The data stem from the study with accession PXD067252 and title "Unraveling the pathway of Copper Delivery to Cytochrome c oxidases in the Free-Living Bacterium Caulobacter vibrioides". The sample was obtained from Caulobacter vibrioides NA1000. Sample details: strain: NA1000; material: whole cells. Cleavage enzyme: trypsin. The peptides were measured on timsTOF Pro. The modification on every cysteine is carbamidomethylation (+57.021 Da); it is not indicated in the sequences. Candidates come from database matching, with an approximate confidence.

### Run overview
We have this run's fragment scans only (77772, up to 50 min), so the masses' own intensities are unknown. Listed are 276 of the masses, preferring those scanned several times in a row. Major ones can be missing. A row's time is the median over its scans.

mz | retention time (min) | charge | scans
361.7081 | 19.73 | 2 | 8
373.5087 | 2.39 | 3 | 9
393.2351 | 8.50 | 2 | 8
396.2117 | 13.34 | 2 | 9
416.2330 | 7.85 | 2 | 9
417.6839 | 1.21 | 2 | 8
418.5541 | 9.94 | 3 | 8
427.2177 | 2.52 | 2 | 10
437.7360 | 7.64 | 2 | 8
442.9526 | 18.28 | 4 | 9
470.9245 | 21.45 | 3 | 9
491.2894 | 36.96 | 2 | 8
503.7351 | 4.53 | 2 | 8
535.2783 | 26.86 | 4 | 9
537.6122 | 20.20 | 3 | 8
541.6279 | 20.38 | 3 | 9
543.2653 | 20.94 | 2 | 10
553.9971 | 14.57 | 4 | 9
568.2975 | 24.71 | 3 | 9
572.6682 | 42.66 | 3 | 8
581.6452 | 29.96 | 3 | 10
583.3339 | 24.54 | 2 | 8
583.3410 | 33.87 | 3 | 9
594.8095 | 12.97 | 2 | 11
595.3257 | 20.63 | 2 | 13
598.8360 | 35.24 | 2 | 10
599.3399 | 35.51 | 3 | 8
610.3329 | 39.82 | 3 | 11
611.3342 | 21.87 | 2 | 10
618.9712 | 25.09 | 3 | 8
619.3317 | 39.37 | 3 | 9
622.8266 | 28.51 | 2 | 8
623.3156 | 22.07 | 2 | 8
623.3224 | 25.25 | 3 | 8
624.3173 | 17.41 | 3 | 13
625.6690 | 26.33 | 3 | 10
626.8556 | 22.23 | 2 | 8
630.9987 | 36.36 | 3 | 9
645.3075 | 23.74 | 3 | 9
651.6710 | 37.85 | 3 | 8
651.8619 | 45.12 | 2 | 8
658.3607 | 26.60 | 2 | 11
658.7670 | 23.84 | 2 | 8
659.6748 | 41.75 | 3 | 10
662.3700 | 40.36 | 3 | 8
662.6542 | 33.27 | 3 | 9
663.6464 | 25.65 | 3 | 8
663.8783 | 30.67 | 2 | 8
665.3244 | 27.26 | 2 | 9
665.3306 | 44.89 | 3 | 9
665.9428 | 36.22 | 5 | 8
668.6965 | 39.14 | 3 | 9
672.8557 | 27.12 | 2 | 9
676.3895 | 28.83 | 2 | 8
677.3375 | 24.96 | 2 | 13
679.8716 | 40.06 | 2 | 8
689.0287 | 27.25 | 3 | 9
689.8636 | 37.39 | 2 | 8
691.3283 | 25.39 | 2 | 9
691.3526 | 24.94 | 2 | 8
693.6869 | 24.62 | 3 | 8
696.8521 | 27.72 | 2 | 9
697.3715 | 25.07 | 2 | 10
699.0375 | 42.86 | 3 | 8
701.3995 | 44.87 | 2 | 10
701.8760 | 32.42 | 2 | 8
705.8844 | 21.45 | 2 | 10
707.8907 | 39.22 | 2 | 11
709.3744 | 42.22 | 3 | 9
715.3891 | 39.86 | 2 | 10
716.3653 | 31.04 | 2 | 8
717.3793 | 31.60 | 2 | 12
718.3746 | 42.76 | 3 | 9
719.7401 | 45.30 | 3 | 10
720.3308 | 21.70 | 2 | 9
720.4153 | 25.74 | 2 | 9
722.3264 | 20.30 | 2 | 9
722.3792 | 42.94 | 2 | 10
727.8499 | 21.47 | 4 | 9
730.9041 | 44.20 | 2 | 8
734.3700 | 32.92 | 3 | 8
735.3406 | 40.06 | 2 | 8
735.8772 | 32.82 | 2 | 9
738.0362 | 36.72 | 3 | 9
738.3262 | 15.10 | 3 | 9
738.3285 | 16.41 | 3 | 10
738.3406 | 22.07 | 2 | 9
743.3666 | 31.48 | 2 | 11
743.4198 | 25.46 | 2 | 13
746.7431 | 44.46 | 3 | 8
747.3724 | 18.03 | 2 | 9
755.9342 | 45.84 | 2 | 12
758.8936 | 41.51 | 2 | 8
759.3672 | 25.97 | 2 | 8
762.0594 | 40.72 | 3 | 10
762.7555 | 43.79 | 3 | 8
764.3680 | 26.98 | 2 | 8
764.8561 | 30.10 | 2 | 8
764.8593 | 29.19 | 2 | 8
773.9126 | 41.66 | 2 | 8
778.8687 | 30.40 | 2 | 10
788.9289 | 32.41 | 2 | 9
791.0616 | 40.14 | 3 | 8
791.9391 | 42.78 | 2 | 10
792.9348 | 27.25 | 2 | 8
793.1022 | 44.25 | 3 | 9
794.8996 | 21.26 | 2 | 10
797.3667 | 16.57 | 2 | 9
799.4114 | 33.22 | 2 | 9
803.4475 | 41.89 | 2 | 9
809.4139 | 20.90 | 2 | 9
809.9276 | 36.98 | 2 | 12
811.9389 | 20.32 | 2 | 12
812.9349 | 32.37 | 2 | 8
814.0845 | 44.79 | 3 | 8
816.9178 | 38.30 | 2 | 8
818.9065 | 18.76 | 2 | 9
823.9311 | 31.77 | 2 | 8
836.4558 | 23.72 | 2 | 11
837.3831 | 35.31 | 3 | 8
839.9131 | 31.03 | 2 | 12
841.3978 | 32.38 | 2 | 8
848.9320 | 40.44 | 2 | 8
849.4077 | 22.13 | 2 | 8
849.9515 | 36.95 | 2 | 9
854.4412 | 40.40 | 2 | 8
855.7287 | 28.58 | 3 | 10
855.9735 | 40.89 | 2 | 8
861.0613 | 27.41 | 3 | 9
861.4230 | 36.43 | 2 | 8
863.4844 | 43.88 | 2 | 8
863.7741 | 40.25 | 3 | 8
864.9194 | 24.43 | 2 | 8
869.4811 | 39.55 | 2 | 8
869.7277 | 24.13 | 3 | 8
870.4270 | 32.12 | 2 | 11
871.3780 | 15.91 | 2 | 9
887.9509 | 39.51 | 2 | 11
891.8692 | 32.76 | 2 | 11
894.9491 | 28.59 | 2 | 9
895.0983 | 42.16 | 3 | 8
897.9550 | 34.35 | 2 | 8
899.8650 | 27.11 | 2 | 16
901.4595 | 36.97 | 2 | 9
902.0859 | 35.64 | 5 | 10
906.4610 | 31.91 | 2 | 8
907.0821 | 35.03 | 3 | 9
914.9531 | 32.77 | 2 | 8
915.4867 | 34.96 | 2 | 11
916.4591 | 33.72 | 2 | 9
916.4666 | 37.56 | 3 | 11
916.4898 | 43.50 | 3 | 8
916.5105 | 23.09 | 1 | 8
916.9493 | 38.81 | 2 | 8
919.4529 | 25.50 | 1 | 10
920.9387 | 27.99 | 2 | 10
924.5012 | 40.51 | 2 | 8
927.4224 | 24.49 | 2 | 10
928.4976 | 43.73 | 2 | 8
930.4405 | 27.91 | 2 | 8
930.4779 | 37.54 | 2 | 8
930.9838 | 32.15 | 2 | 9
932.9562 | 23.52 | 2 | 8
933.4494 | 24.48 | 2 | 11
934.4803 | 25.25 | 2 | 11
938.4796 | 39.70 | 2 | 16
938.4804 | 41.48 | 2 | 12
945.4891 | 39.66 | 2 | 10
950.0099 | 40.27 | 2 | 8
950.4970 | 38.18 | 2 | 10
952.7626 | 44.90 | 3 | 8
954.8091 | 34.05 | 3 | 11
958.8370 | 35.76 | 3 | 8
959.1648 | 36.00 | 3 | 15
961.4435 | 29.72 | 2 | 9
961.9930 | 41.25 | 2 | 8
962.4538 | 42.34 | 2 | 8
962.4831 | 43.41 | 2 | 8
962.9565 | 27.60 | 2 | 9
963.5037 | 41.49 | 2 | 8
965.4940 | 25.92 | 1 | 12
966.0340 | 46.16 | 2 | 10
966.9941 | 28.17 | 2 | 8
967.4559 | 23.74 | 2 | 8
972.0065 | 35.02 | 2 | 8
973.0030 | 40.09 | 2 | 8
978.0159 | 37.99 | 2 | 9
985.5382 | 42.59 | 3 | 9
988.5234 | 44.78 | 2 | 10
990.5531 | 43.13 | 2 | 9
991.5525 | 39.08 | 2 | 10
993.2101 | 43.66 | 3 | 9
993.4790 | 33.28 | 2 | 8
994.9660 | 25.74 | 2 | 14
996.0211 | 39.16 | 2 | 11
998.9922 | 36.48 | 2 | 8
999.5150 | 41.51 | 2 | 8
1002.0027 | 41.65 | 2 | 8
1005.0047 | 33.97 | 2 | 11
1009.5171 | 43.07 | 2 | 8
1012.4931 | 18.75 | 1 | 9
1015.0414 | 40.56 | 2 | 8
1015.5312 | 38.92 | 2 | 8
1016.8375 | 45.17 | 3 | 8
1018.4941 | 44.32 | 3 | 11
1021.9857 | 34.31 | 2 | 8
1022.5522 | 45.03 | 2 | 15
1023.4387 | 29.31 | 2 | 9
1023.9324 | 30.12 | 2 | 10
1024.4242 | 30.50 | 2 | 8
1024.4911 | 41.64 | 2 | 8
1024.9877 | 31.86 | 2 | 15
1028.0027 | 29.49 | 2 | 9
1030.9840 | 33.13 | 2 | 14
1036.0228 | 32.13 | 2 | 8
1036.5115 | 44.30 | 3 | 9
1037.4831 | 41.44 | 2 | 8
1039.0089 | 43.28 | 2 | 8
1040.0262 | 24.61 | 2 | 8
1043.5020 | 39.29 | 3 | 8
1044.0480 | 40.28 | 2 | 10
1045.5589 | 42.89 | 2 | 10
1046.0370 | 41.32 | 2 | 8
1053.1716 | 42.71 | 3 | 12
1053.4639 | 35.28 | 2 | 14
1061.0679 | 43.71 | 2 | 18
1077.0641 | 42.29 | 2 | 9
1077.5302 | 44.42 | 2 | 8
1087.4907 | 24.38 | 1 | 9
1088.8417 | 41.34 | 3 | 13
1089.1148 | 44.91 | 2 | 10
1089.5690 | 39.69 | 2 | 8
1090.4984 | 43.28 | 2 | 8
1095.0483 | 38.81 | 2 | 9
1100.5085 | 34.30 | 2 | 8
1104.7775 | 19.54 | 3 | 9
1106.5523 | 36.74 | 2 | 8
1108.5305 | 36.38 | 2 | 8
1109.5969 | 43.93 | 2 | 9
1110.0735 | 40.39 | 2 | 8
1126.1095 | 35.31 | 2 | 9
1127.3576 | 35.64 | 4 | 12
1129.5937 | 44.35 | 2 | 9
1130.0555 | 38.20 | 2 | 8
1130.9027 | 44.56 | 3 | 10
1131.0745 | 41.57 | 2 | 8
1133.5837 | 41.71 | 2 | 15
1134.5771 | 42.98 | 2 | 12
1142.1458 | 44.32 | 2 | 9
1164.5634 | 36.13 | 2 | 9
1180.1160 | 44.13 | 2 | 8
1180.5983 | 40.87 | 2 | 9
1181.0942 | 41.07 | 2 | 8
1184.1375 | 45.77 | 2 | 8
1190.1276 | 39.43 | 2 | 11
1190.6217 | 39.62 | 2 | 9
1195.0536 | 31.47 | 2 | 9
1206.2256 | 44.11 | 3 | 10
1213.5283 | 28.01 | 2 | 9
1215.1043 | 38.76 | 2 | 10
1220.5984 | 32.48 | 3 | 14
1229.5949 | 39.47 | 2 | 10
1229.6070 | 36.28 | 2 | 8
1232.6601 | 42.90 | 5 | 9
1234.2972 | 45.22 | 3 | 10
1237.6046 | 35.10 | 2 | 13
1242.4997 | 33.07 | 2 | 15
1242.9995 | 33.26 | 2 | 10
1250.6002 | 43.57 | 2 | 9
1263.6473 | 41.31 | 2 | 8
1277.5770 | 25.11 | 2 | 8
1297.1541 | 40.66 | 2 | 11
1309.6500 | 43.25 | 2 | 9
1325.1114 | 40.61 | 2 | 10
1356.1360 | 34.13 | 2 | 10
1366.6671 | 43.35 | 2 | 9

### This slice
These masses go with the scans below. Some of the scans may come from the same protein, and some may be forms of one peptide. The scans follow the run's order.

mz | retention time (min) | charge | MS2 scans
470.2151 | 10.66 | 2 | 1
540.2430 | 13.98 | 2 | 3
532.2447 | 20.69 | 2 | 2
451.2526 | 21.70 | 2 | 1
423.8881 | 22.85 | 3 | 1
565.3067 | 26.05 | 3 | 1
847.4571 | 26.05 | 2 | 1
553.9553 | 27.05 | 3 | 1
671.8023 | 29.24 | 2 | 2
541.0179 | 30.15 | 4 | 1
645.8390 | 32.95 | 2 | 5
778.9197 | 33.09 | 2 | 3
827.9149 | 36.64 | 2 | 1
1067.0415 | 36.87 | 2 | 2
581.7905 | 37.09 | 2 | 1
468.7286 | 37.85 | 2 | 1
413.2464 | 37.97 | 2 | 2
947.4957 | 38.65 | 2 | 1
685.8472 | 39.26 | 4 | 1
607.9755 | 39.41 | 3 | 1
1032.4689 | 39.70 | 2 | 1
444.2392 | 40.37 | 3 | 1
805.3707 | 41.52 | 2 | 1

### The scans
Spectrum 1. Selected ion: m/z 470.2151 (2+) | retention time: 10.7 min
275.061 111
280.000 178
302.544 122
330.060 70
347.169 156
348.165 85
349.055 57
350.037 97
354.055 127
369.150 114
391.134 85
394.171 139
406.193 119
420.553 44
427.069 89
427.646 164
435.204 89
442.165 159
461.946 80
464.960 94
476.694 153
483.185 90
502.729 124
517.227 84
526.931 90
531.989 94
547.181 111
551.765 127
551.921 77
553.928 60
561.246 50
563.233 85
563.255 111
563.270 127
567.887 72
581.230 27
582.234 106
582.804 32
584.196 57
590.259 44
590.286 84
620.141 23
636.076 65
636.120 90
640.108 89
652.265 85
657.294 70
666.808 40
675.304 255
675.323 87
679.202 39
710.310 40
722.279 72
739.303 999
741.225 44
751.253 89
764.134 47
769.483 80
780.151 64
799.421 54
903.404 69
What each peak is: {"347.17": "y3 +GDR", "581.23": "y5 +M[Oxidation]S", "652.27": "y6 +A", "739.30": "y7 +S", "563.23": "y5-H2O", "675.30": "y7-CH4SO", "722.28": "y7-NH3"}
ID: TVSAM[Oxidation]SGDR
How sure: almost certain, 99%

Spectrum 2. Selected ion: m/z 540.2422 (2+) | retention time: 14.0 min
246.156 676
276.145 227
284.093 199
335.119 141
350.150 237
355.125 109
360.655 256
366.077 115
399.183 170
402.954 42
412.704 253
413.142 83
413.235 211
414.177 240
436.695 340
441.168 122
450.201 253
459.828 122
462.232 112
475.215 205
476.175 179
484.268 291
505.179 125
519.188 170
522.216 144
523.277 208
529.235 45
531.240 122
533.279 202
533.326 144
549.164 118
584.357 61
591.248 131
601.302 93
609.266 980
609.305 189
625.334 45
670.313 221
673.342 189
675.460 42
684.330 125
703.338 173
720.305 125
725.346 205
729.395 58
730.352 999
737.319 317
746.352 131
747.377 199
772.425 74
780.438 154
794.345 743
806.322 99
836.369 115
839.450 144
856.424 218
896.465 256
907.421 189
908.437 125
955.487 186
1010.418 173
What each peak is: {"246.16": "y2 +AR", "462.23": "y4 +TD", "609.27": "y5 +M[Oxidation]", "737.32": "y6 +Q", "794.35": "y7 +G", "907.42": "y8 +I", "591.25": "y5-H2O", "720.31": "y6-NH3", "360.66": "y6-NH3++", "730.35": "y7-CH4SO", "531.24": "precursor-H2O++"}
ID: GDIGQM[Oxidation]TDAR
How sure: almost certain, 99%

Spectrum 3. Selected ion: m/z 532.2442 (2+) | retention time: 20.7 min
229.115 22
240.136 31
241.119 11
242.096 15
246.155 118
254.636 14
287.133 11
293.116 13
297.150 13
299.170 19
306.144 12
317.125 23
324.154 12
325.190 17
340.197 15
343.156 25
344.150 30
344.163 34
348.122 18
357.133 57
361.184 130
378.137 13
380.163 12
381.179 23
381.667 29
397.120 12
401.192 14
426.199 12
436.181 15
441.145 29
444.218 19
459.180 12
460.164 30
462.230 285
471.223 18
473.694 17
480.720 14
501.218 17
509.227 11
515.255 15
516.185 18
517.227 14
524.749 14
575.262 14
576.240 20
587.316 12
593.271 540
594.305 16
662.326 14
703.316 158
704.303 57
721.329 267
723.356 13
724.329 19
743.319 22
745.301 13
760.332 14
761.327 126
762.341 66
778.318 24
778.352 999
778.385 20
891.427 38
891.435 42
Relative to scan 2, this peptide measures about 16.00 Da lighter. Shared peaks include that scan's y2 and y4. Shifted by that mass: scan 2's y5 to 593.27, y6 to 721.33, y7 to 778.35, y8 to 891.44.
What each peak is: {"246.16": "y2 +AR", "361.18": "y3 +D", "462.23": "y4 +T", "593.27": "y5 +M", "721.33": "y6 +Q", "778.35": "y7 +G", "891.44": "y8 +I", "343.16": "b4", "471.22": "b5 +Q", "703.32": "b7 +MT", "344.15": "y3-NH3", "444.22": "y4-H2O", "575.26": "y5-H2O", "576.24": "y5-NH3", "704.30": "y6-NH3", "760.33": "y7-H2O", "761.33": "y7-NH3", "299.17": "int(IGQ)", "317.13": "int(GQM)", "348.12": "int(MTD)"}
ID: GDIGQMTDAR
How sure: almost certain, 99%

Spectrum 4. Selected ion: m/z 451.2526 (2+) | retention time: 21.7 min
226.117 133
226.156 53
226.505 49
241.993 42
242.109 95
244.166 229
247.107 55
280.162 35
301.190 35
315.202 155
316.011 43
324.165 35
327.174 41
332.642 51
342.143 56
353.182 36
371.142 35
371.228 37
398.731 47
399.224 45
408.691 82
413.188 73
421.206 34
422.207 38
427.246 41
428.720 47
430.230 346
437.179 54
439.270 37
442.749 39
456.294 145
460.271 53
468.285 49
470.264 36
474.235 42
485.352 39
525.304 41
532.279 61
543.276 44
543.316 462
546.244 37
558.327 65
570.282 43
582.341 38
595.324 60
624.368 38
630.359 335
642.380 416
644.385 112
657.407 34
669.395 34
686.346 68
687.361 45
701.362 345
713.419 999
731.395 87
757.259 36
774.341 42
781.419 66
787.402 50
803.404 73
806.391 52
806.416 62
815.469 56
What each peak is: {"244.17": "y2 +PK", "315.20": "y3 +A", "430.23": "y4 +D", "543.32": "y5 +L", "642.38": "y6 +V", "713.42": "y7 +A", "226.16": "y2-H2O", "525.30": "y5-H2O", "624.37": "y6-H2O", "398.73": "y8-H2O++", "399.22": "y8-NH3++"}
ID: STAVLDAPK
How sure: almost certain, 99%

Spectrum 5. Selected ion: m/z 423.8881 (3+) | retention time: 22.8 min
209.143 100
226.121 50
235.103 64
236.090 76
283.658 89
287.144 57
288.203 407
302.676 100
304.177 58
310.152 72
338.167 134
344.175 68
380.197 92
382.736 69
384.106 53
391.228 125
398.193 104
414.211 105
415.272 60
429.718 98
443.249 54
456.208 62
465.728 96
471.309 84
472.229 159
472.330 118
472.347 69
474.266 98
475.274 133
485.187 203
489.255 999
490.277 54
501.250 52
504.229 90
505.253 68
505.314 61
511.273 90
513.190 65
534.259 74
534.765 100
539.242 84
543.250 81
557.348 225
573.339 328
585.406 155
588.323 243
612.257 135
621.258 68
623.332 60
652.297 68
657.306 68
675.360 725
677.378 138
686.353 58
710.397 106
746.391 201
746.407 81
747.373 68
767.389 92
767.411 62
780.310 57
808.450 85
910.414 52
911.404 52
What each peak is: {"288.20": "y2 +LR", "474.27": "y4 +AD", "573.34": "y5 +V", "710.40": "y6 +H", "767.41": "y7 +G", "910.41": "y8-NH3", "534.26": "y10-H2O++"}
ID: ALGTCGHVADLR
How sure: highly likely, 90%
Likely interfering peptide: TASVWGAR, charge 2, m/z 424.22; its peaks: y4 489.26, y5 588.32, y6 675.36, y7 746.39

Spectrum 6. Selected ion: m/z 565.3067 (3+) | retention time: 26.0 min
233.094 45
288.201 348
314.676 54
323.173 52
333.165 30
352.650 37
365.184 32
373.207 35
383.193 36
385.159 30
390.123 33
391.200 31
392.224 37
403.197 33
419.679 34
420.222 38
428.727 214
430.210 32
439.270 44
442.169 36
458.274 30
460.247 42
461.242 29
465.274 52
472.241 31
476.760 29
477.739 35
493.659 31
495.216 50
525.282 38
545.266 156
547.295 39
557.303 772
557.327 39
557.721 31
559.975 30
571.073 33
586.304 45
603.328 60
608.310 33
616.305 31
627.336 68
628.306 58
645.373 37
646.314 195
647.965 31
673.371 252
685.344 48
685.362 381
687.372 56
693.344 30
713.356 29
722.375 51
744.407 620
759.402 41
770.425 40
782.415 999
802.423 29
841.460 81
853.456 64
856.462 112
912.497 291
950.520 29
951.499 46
What each peak is: {"288.20": "y2 +LR", "557.30": "y5 +PGD", "314.68": "y6++ +A", "685.36": "y7 +G", "782.42": "y8 +P", "853.46": "y9 +A", "950.52": "y10 +P", "460.25": "b4", "673.37": "b7 +AAA", "744.41": "b8 +A", "841.46": "b9 +P", "912.50": "b10 +A", "383.19": "y8-NH3++", "525.28": "b12-NH3++", "645.37": "a7", "323.17": "int(PAPG)", "403.20": "int(PAYA)"}
ID: KPAYAAAAPAPGAPGDLR
How sure: almost certain, 99%

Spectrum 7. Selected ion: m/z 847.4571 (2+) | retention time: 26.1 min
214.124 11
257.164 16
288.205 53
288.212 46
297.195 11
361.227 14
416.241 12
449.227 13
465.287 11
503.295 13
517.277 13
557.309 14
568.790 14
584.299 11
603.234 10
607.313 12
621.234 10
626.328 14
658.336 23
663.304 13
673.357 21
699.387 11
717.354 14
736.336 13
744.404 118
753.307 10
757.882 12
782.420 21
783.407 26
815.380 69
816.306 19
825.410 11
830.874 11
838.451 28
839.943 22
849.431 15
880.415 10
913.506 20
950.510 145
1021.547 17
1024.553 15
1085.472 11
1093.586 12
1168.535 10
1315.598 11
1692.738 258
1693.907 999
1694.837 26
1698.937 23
The same neutral mass as scan 6, at another charge and at about the same time. The peaks in common include that scan's b7, b8, y2, y5, y8 and y10.
What each peak is: {"288.21": "y2 +LR", "557.31": "y5 +PGD", "782.42": "y8 +PGA", "950.51": "y10 +PA", "1021.55": "y11 +A", "783.41": "y17++", "297.20": "b3 +KPA", "673.36": "b7", "744.40": "b8 +A", "838.45": "precursor-H2O++", "1693.91": "precursor"}
ID: KPAYAAAAPAPGAPGDLR
How sure: highly likely, 90%

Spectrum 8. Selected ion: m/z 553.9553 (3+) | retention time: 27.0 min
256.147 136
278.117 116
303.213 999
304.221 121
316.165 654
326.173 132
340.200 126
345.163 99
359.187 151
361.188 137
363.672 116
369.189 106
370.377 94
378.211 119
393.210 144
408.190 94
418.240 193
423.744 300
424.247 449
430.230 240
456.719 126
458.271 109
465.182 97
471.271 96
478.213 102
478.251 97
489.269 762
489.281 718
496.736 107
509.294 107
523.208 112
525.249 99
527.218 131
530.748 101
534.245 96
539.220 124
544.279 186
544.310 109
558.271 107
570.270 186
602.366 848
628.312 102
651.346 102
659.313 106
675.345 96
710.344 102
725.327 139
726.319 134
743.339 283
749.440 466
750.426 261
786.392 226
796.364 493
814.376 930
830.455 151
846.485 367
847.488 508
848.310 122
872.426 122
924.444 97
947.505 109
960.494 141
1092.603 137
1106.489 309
What each peak is: {"303.21": "y2 +KR", "418.24": "y3 +D", "489.28": "y4 +A", "602.37": "y5 +L", "749.44": "y6 +F", "846.49": "y7 +P", "423.74": "y7++", "743.34": "b6", "814.38": "b7 +A", "471.27": "y4-H2O", "725.33": "b6-H2O", "726.32": "b6-NH3", "796.36": "b7-H2O", "378.21": "a3", "278.12": "int(YN)", "316.17": "int(APF)", "544.28": "int(PFLAD)"}
ID: KYNYSSAPFLADKR
How sure: almost certain, 99%

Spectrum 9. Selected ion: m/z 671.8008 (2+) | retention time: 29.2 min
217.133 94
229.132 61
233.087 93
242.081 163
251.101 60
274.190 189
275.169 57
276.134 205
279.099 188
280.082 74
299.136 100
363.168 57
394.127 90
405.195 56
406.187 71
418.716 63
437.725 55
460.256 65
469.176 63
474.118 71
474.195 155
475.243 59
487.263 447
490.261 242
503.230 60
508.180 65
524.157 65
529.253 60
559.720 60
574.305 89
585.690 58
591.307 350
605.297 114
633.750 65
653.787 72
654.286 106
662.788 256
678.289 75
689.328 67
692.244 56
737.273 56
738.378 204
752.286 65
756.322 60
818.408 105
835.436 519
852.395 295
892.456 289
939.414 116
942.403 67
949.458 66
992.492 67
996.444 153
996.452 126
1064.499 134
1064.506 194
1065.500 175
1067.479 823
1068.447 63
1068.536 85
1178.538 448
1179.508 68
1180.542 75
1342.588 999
What each peak is: {"274.19": "y2 +VR", "490.26": "y4 +SE", "591.31": "y5 +T", "738.38": "y6 +F", "835.44": "y7 +P", "892.46": "y8 +G", "949.46": "y9 +G", "475.24": "y9++", "1064.50": "y10 +N[Deamidated]", "1179.51": "y11 +D", "279.10": "b2 +YD", "394.13": "b3 +N[Deamidated]", "752.29": "b7", "818.41": "y7-NH3", "437.73": "y8-H2O++", "251.10": "a2", "662.79": "precursor-H2O++", "1342.59": "precursor", "1065.50": "y10 iso1"}
ID: YDN[Deamidated]GGPFTSEVR
How sure: almost certain, 99%

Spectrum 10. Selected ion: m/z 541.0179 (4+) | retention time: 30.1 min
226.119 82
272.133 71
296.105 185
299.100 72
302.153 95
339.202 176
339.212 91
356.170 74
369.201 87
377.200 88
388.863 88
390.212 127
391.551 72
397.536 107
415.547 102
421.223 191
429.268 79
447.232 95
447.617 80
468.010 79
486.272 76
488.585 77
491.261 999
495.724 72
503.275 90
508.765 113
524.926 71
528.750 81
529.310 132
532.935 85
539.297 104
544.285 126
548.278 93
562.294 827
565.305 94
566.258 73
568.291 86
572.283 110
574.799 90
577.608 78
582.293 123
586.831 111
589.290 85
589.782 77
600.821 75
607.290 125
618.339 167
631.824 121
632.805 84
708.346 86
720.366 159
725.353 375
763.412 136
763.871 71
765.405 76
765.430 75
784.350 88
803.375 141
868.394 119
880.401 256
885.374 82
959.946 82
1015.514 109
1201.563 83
What each peak is: {"390.21": "y3 +TNR", "491.26": "y4 +T", "562.29": "y5 +A", "725.35": "y6 +Y", "885.37": "y7 +C", "302.15": "b3 +FPG", "486.27": "b5 +IA", "582.29": "b11++", "272.13": "y2-NH3", "544.29": "y5-H2O", "539.30": "b6-H2O", "339.20": "int(PGIA)", "720.37": "int(PHKEDI)"}
ID: FPGIAAPHKEDICYATTNR
How sure: highly likely, 90%

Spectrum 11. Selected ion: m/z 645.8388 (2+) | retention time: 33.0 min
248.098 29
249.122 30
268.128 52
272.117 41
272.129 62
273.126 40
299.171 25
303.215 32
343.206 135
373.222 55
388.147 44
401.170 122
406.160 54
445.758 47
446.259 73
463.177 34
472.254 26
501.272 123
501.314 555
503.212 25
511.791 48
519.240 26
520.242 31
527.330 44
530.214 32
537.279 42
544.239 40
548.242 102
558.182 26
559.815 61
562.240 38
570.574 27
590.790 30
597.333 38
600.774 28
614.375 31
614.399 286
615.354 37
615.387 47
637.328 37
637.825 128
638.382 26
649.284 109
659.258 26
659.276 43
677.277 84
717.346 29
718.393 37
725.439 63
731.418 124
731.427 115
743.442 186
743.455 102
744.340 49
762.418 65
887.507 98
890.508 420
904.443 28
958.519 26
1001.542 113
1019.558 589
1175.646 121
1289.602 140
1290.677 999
What each peak is: {"303.22": "y2 +RK", "501.31": "y4 +PT", "614.40": "y5 +L", "743.44": "y6 +E", "890.51": "y7 +F", "445.76": "y7++", "1019.56": "y8 +E", "559.82": "y9++ +V", "1175.65": "y10 +G", "272.13": "b3 +DGV", "401.17": "b4 +E", "548.24": "b5 +F", "677.28": "b6 +E", "725.44": "y6-H2O", "1001.54": "y8-H2O", "501.27": "y8-H2O++", "659.26": "b6-H2O", "520.24": "a5", "649.28": "a6", "637.33": "precursor-NH3++", "1290.68": "precursor"}
ID: DGVEFELPTRK
How sure: almost certain, 99%
Likely interfering peptide: SGSSSGVGFAIPAR, charge 2, m/z 646.83; its peaks: b5 406.16, b6 463.18, y5 527.33, y7 731.42, y9 887.51

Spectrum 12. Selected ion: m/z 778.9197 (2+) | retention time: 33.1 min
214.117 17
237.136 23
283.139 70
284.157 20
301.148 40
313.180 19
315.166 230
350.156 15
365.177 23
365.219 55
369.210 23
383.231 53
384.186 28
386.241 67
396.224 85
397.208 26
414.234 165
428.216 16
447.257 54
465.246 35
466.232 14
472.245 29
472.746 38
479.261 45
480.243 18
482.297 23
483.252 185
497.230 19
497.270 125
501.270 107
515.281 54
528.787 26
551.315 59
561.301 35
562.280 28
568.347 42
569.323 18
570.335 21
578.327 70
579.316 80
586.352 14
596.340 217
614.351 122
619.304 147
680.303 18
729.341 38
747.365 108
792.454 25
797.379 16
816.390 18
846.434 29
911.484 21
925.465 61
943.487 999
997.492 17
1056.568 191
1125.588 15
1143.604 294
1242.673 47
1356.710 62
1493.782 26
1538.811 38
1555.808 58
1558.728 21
What each peak is: {"447.26": "y5", "562.28": "y6 +D", "619.30": "y7 +G", "747.37": "y8 +Q", "846.43": "y9 +V", "943.49": "y10 +P", "472.25": "y10++", "1056.57": "y11 +L", "528.79": "y11++", "1143.60": "y12 +S", "1242.67": "y13 +V", "1356.71": "y14 +N", "315.17": "b3 +TVN", "414.23": "b4 +V", "501.27": "b5 +S", "614.35": "b6 +L", "729.34": "y8-H2O", "365.18": "y8-H2O++", "925.47": "y10-H2O", "1125.59": "y12-H2O", "396.22": "b4-H2O", "397.21": "b4-NH3", "483.25": "b5-H2O", "596.34": "b6-H2O", "792.45": "b8-H2O", "386.24": "a4", "586.35": "a6", "214.12": "int(VN)"}
ID: TVNVSLPVQGDGGSVK
How sure: almost certain, 99%

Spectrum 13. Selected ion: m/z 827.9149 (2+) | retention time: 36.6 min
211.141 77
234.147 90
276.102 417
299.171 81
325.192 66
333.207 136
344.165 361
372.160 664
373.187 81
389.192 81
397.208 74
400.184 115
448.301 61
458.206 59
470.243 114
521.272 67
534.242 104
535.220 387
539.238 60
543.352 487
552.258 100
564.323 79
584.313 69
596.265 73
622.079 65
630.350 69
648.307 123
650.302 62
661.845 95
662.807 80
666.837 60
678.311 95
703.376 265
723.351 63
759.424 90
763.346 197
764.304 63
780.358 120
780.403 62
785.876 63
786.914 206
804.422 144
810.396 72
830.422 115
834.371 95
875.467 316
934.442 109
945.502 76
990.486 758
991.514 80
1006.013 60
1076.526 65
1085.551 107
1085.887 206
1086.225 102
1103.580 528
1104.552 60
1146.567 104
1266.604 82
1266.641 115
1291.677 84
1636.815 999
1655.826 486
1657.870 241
What each peak is: {"234.15": "y2 +SK", "333.21": "y3 +V", "543.35": "y5 +PL", "703.38": "y6 +C", "804.42": "y7 +T", "875.47": "y8 +A", "990.49": "y9 +D", "1103.58": "y10 +L", "1266.64": "y11 +Y", "276.10": "b2 +QM[Oxidation]", "389.19": "b3 +I", "552.26": "b4 +Y", "780.36": "b6 +LD", "1085.55": "y10-H2O", "372.16": "b3-NH3", "534.24": "b4-H2O", "535.22": "b4-NH3", "648.31": "b5-NH3", "763.35": "b6-NH3", "834.37": "b7-NH3", "934.44": "b8-H2O", "470.24": "int(CPLV)"}
ID: QM[Oxidation]IYLDATCPLVSK
How sure: almost certain, 99%

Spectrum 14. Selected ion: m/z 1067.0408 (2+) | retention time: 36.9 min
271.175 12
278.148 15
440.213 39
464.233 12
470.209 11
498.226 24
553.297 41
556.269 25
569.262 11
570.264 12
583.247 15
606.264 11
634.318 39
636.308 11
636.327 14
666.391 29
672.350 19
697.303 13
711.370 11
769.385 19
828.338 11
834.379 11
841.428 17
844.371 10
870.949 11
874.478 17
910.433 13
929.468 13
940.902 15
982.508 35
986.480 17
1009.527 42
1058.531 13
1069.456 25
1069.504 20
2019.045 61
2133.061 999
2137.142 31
What each peak is: {"278.15": "y2 +MK", "634.32": "y6", "1009.53": "y19++", "440.21": "b4", "553.30": "b5 +L", "666.39": "b6 +I", "874.48": "b8 +AH", "636.33": "b12++", "870.95": "b17++", "1058.53": "precursor-NH3++", "2133.06": "precursor"}
ID: DPQVLIAHPDQGIN[Deamidated]GIADMK
How sure: highly likely, 85%

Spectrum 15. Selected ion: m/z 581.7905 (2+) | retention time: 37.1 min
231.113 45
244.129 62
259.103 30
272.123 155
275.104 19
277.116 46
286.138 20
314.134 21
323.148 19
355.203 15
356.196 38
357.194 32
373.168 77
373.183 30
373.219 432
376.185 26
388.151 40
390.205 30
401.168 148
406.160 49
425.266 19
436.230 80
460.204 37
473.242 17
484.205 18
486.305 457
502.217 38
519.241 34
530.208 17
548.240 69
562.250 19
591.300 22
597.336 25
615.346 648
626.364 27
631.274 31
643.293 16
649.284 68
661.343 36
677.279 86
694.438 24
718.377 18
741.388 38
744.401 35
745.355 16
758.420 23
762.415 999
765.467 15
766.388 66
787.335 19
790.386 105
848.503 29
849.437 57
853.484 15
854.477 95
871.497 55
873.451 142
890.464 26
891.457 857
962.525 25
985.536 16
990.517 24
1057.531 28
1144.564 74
Against scan 11, the neutral mass is about 128.10 Da lighter. The peaks in common include scan 11's b3, b4, b5 and b6. Moved by the same mass: scan 11's y4 to 373.22 (y3 here), y5 to 486.31 (y4 here), y6 to 615.35 (y5 here), y7 to 762.42 (y6 here), y8 to 891.46 (y7 here).
What each peak is: {"373.22": "y3 +PTR", "486.31": "y4 +L", "615.35": "y5 +E", "762.42": "y6 +F", "891.46": "y7 +E", "990.52": "y8 +V", "272.12": "b3 +DGV", "401.17": "b4 +E", "548.24": "b5 +F", "677.28": "b6 +E", "356.20": "y3-NH3", "597.34": "y5-H2O", "744.40": "y6-H2O", "873.45": "y7-H2O", "244.13": "a3", "649.28": "a6", "277.12": "int(EF)", "286.14": "int(GVE)", "376.19": "int(VEF)", "388.15": "int(EFE-H2O)", "390.21": "int(FEL)", "406.16": "int(EFE)", "519.24": "int(EFEL)"}
ID: DGVEFELPTR
How sure: almost certain, 99%

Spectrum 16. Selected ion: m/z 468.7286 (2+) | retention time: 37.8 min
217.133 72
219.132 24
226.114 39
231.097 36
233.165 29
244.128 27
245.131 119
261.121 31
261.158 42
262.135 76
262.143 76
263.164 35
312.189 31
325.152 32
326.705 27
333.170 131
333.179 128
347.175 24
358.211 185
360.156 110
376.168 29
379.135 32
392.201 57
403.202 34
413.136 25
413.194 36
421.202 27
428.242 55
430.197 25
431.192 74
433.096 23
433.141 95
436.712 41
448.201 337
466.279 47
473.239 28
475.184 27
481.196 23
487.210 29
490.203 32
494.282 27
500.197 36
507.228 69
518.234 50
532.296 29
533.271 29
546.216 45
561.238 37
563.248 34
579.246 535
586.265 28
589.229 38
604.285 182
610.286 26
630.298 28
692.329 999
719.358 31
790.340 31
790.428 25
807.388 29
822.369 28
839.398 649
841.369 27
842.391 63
What each peak is: {"262.14": "y2 +DK", "333.18": "y3 +A", "448.20": "y4 +D", "579.25": "y5 +M", "692.33": "y6 +L", "839.40": "y7 +F", "245.13": "b2 +PF", "358.21": "b3 +L", "604.29": "b5 +MD", "790.34": "b7 +AD", "244.13": "y2-H2O", "430.20": "y4-H2O", "561.24": "y5-H2O", "822.37": "y7-NH3", "586.27": "b5-H2O", "217.13": "a2", "233.17": "int(FL-CO)", "261.16": "int(FL)", "392.20": "int(FLM)", "433.14": "int(MDAD)", "507.23": "int(FLMD)"}
ID: PFLMDADK
How sure: almost certain, 99%

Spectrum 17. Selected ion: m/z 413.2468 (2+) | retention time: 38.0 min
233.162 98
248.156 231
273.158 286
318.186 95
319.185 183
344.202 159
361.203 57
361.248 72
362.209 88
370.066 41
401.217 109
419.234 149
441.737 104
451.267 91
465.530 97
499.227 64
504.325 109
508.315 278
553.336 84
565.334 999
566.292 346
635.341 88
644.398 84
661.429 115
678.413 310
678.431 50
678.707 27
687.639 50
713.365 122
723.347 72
What each peak is: {"248.16": "y2 +TK", "361.25": "y3 +I", "508.32": "y4 +F", "565.33": "y5 +G", "678.41": "y6 +L", "318.19": "b3 +FLG", "233.16": "a2", "362.21": "int(FIT)"}
ID: FLGFITK
How sure: almost certain, 99%

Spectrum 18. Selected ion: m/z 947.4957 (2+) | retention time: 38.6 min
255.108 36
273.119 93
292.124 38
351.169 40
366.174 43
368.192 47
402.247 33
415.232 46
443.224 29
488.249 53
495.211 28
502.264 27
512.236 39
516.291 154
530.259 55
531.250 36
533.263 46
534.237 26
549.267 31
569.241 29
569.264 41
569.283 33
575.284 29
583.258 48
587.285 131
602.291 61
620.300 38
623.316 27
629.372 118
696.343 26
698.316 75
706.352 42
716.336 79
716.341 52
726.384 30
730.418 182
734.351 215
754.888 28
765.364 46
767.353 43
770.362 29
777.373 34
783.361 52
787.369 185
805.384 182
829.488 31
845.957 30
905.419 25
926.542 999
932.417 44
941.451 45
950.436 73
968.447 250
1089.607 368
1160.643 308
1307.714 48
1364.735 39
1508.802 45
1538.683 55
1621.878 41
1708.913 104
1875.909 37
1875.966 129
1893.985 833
What each peak is: {"402.25": "y3 +QVR", "516.29": "y4 +N", "629.37": "y5 +I", "730.42": "y6 +T", "829.49": "y7 +V", "926.54": "y8 +P", "1089.61": "y9 +Y", "1160.64": "y10 +A", "1307.71": "y11 +F", "1364.74": "y12 +G", "726.38": "y13++ +S", "1508.80": "y14 +G", "754.89": "y14++", "1621.88": "y15 +L", "1708.91": "y16 +S", "273.12": "b3 +GQS", "443.22": "b5 +LG", "530.26": "b6 +S", "587.29": "b7 +G", "734.35": "b8 +F", "805.38": "b9 +A", "968.45": "b10 +Y", "845.96": "y16-H2O++", "255.11": "b3-H2O", "368.19": "b4-H2O", "569.26": "b7-H2O", "716.34": "b8-H2O", "787.37": "b9-H2O", "950.44": "b10-H2O", "415.23": "a5", "502.26": "a6", "706.35": "a8", "1893.99": "precursor"}
ID: GQSLGSGFAYPVTINQVR
How sure: almost certain, 99%

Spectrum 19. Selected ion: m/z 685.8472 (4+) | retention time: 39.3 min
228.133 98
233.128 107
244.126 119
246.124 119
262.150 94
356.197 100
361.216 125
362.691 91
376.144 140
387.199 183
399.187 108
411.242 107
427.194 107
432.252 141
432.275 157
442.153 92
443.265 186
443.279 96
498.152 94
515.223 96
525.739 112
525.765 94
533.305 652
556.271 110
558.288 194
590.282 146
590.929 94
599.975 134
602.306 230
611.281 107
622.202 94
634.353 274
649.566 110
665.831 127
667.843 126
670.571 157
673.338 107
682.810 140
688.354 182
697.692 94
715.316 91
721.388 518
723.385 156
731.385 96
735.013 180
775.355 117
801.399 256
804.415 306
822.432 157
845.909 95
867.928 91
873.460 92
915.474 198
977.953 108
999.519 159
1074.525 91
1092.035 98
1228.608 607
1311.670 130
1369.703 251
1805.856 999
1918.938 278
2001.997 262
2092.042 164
What each peak is: {"262.15": "y2 +SR", "361.22": "y3 +V", "432.25": "y4 +A", "533.31": "y5 +T", "634.35": "y6 +T", "721.39": "y7 +S", "822.43": "y8 +T", "525.77": "y10++ +DL", "1092.04": "y19++", "558.29": "b6", "801.40": "b8 +GW", "1074.53": "b10 +LC", "845.91": "b15++", "1805.86": "b16 +D", "1918.94": "b17 +L", "804.42": "y8-H2O", "2002.00": "b18-H2O", "590.28": "int(PYDLT)"}
ID: KGDAVSGWLCLDKPYDLTSTTAVSR
How sure: almost certain, 99%

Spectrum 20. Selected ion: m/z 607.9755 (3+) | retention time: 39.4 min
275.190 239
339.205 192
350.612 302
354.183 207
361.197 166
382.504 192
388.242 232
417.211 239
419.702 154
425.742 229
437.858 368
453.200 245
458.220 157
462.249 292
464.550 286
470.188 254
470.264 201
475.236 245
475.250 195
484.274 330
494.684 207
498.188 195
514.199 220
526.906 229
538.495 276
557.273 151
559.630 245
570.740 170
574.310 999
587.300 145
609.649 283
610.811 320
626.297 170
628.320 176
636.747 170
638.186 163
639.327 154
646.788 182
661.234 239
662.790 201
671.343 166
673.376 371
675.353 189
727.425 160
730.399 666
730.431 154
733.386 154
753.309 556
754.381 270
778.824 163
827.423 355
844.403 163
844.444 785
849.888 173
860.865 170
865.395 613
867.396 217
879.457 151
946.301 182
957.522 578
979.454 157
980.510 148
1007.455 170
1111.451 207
What each peak is: {"361.20": "y2 +WR", "475.24": "y3 +N", "574.31": "y4 +V", "673.38": "y5 +V", "730.40": "y6 +G", "844.44": "y7 +N", "957.52": "y8 +L", "865.40": "b7", "458.22": "y3-NH3", "557.27": "y4-NH3", "827.42": "y7-NH3"}
ID: TKEDDYLLNGVVNWR
How sure: almost certain, 99%

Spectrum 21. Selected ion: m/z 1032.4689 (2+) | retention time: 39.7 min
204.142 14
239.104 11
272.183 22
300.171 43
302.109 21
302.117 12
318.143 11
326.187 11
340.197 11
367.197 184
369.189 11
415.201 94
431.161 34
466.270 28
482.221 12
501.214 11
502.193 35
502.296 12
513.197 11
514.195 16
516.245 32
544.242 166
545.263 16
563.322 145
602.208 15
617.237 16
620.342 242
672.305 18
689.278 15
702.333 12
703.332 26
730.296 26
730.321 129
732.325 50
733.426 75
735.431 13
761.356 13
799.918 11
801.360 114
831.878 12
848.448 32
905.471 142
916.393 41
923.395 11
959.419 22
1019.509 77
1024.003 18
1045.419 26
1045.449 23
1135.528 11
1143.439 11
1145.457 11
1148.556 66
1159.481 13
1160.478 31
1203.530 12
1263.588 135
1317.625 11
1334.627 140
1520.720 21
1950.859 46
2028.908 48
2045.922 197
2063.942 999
What each peak is: {"367.20": "y3 +YGK", "466.27": "y4 +V", "563.32": "y5 +P", "620.34": "y6 +G", "733.43": "y7 +L", "848.45": "y8 +D", "905.47": "y9 +G", "1019.51": "y10 +N", "1148.56": "y11 +E", "1263.59": "y12 +D", "1334.63": "y13 +A", "1520.72": "y14 +W", "1950.86": "y17 +WDE", "300.17": "b2 +IW", "415.20": "b3 +D", "544.24": "b4 +E", "730.32": "b5 +W", "801.36": "b6 +A", "916.39": "b7 +D", "1045.42": "b8 +E", "1159.48": "b9 +N", "516.25": "a4", "2063.94": "precursor", "502.19": "int(DEWA)", "617.24": "int(WDEW)"}
ID: IWDEWADENGDLGPVYGK
How sure: almost certain, 99%

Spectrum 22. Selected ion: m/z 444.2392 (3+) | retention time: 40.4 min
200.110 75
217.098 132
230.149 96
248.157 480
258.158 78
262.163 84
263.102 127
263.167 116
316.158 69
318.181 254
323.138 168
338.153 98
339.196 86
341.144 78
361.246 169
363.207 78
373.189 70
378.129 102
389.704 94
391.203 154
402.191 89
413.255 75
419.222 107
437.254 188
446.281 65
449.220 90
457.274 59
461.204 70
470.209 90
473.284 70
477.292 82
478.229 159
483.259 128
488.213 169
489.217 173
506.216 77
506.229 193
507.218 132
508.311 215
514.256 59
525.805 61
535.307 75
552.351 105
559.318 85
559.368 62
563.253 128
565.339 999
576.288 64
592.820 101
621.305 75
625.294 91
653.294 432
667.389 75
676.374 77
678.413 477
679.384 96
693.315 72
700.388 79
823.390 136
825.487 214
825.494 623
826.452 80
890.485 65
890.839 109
Relative to scan 17, this peptide measures about 505.22 Da heavier. Shared peaks include scan 17's y2, y3, y4, y5 and y6. Moved by the same mass: scan 17's b3 to 823.39 (b7 here).
What each peak is: {"248.16": "y2 +TK", "361.25": "y3 +I", "508.31": "y4 +F", "565.34": "y5 +G", "678.41": "y6 +L", "825.49": "y7 +F", "413.26": "y7++", "477.29": "y8++ +K", "263.10": "b2 +FD", "378.13": "b3 +D", "506.23": "b4 +K", "653.29": "b5 +F", "823.39": "b7 +LG", "230.15": "y2-H2O", "525.81": "y9-H2O++", "488.21": "b4-H2O", "478.23": "a4", "625.29": "a5", "318.18": "int(FLG)"}
ID: FDDKFLGFITK
How sure: almost certain, 99%

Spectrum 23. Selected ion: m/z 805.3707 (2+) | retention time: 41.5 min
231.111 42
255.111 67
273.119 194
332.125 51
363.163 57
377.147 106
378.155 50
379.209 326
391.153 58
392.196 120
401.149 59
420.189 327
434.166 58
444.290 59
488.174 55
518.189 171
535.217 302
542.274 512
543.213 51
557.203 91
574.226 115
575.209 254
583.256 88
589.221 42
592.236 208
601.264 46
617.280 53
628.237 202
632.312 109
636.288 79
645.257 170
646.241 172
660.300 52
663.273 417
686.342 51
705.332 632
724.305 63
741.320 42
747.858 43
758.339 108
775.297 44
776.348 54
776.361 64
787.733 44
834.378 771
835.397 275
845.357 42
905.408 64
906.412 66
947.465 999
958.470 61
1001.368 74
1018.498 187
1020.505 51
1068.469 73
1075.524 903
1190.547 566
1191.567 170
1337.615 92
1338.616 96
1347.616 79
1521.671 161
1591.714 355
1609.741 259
What each peak is: {"379.21": "y3 +FGR", "542.27": "y4 +Y", "705.33": "y5 +Y", "834.38": "y6 +E", "947.47": "y7 +I", "1018.50": "y8 +A", "1075.52": "y9 +G", "1190.55": "y10 +D", "1337.62": "y11 +F", "273.12": "b3 +ASN", "420.19": "b4 +F", "535.22": "b5 +D", "592.24": "b6 +G", "663.27": "b7 +A", "776.36": "b8 +I", "905.41": "b9 +E", "1068.47": "b10 +Y", "660.30": "y11-H2O++", "1521.67": "y13-NH3", "255.11": "b3-H2O", "518.19": "b5-NH3", "574.23": "b6-H2O", "575.21": "b6-NH3", "645.26": "b7-H2O", "646.24": "b7-NH3", "758.34": "b8-H2O", "392.20": "a4", "377.15": "int(NFD)", "434.17": "int(NFDG)", "906.41": "b9 iso1", "1338.62": "y11 iso1"}
ID: ASNFDGAIEYYFGR
How sure: almost certain, 99%

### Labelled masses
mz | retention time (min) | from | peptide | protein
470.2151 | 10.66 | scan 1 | TVSAM[Oxidation]SGDR | truB
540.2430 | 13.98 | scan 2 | GDIGQM[Oxidation]TDAR | ABC transporter substrate-binding protein (A0A0H3CCW7)
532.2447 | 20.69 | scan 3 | GDIGQMTDAR | ABC transporter substrate-binding protein (A0A0H3CCW7)
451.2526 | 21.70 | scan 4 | STAVLDAPK | thyA
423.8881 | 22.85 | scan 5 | ALGTCGHVADLR | truB
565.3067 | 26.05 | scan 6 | KPAYAAAAPAPGAPGDLR | cpaM
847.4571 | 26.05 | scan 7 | KPAYAAAAPAPGAPGDLR | cpaM
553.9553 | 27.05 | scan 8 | KYNYSSAPFLADKR | ABC transporter substrate-binding protein (A0A0H3CCW7)
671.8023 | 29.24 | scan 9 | YDN[Deamidated]GGPFTSEVR | TonB-dependent receptor (A0A0H3C6A4)
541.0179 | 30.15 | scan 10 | FPGIAAPHKEDICYATTNR | ispH
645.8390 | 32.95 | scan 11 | DGVEFELPTRK | truB
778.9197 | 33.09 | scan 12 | TVNVSLPVQGDGGSVK | TonB-dependent receptor (A0A0H3C6A4)
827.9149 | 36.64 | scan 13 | QM[Oxidation]IYLDATCPLVSK | ispH
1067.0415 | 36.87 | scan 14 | DPQVLIAHPDQGIN[Deamidated]GIADMK | ABC transporter substrate-binding protein (A0A0H3CCW7)
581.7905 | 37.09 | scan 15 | DGVEFELPTR | truB
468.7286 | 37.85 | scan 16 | PFLMDADK | truB
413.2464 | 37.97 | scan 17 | FLGFITK | TonB-dependent receptor (A0A0H3C6A4)
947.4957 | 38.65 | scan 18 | GQSLGSGFAYPVTINQVR | cpaM
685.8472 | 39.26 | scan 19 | KGDAVSGWLCLDKPYDLTSTTAVSR | truB
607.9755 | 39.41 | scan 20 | TKEDDYLLNGVVNWR | TonB-dependent receptor (A0A0H3C6A4)
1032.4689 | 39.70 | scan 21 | IWDEWADENGDLGPVYGK | thyA
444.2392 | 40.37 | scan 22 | FDDKFLGFITK | TonB-dependent receptor (A0A0H3C6A4)
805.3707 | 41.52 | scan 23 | ASNFDGAIEYYFGR | TonB-dependent receptor (A0A0H3C6A4)

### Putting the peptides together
- Scans 1, 5, 11, 15, 16 and 19: 6 peptides of tRNA pseudouridine synthase B (truB, P58063). These scans cover residues 6-30, 66-73, 141-151, 190-201 and 281-289 of its 310 residues.
- Scans 2, 3, 8 and 14: 3 peptides of ABC transporter substrate-binding protein (CCNA_02716, A0A0H3CCW7). These scans cover residues 118-137, 168-181 and 292-301 of its 334 residues.
- Scans 4 and 21: 2 peptides of Thymidylate synthase (thyA, Q9A6H0). These scans cover residues 2-10 and 95-112 of its 279 residues.
- Scans 6, 7 and 18: 2 peptides of Polysaccharide deacetylase cpaM (cpaM, A0A0H3CCI5). These scans cover residues 8-25 and 355-372 of its 394 residues.
- Scans 9, 12, 17, 20, 22 and 23: 6 peptides of TonB-dependent receptor (CCNA_01021, A0A0H3C6A4). These scans cover residues 194-208, 370-381, 530-540, 814-827 and 863-878 of its 1037 residues.
- Scans 10 and 13: 2 peptides of 4-hydroxy-3-methylbut-2-enyl diphosphate reductase (ispH, Q9A345). These scans cover residues 98-111 and 193-211 of its 319 residues.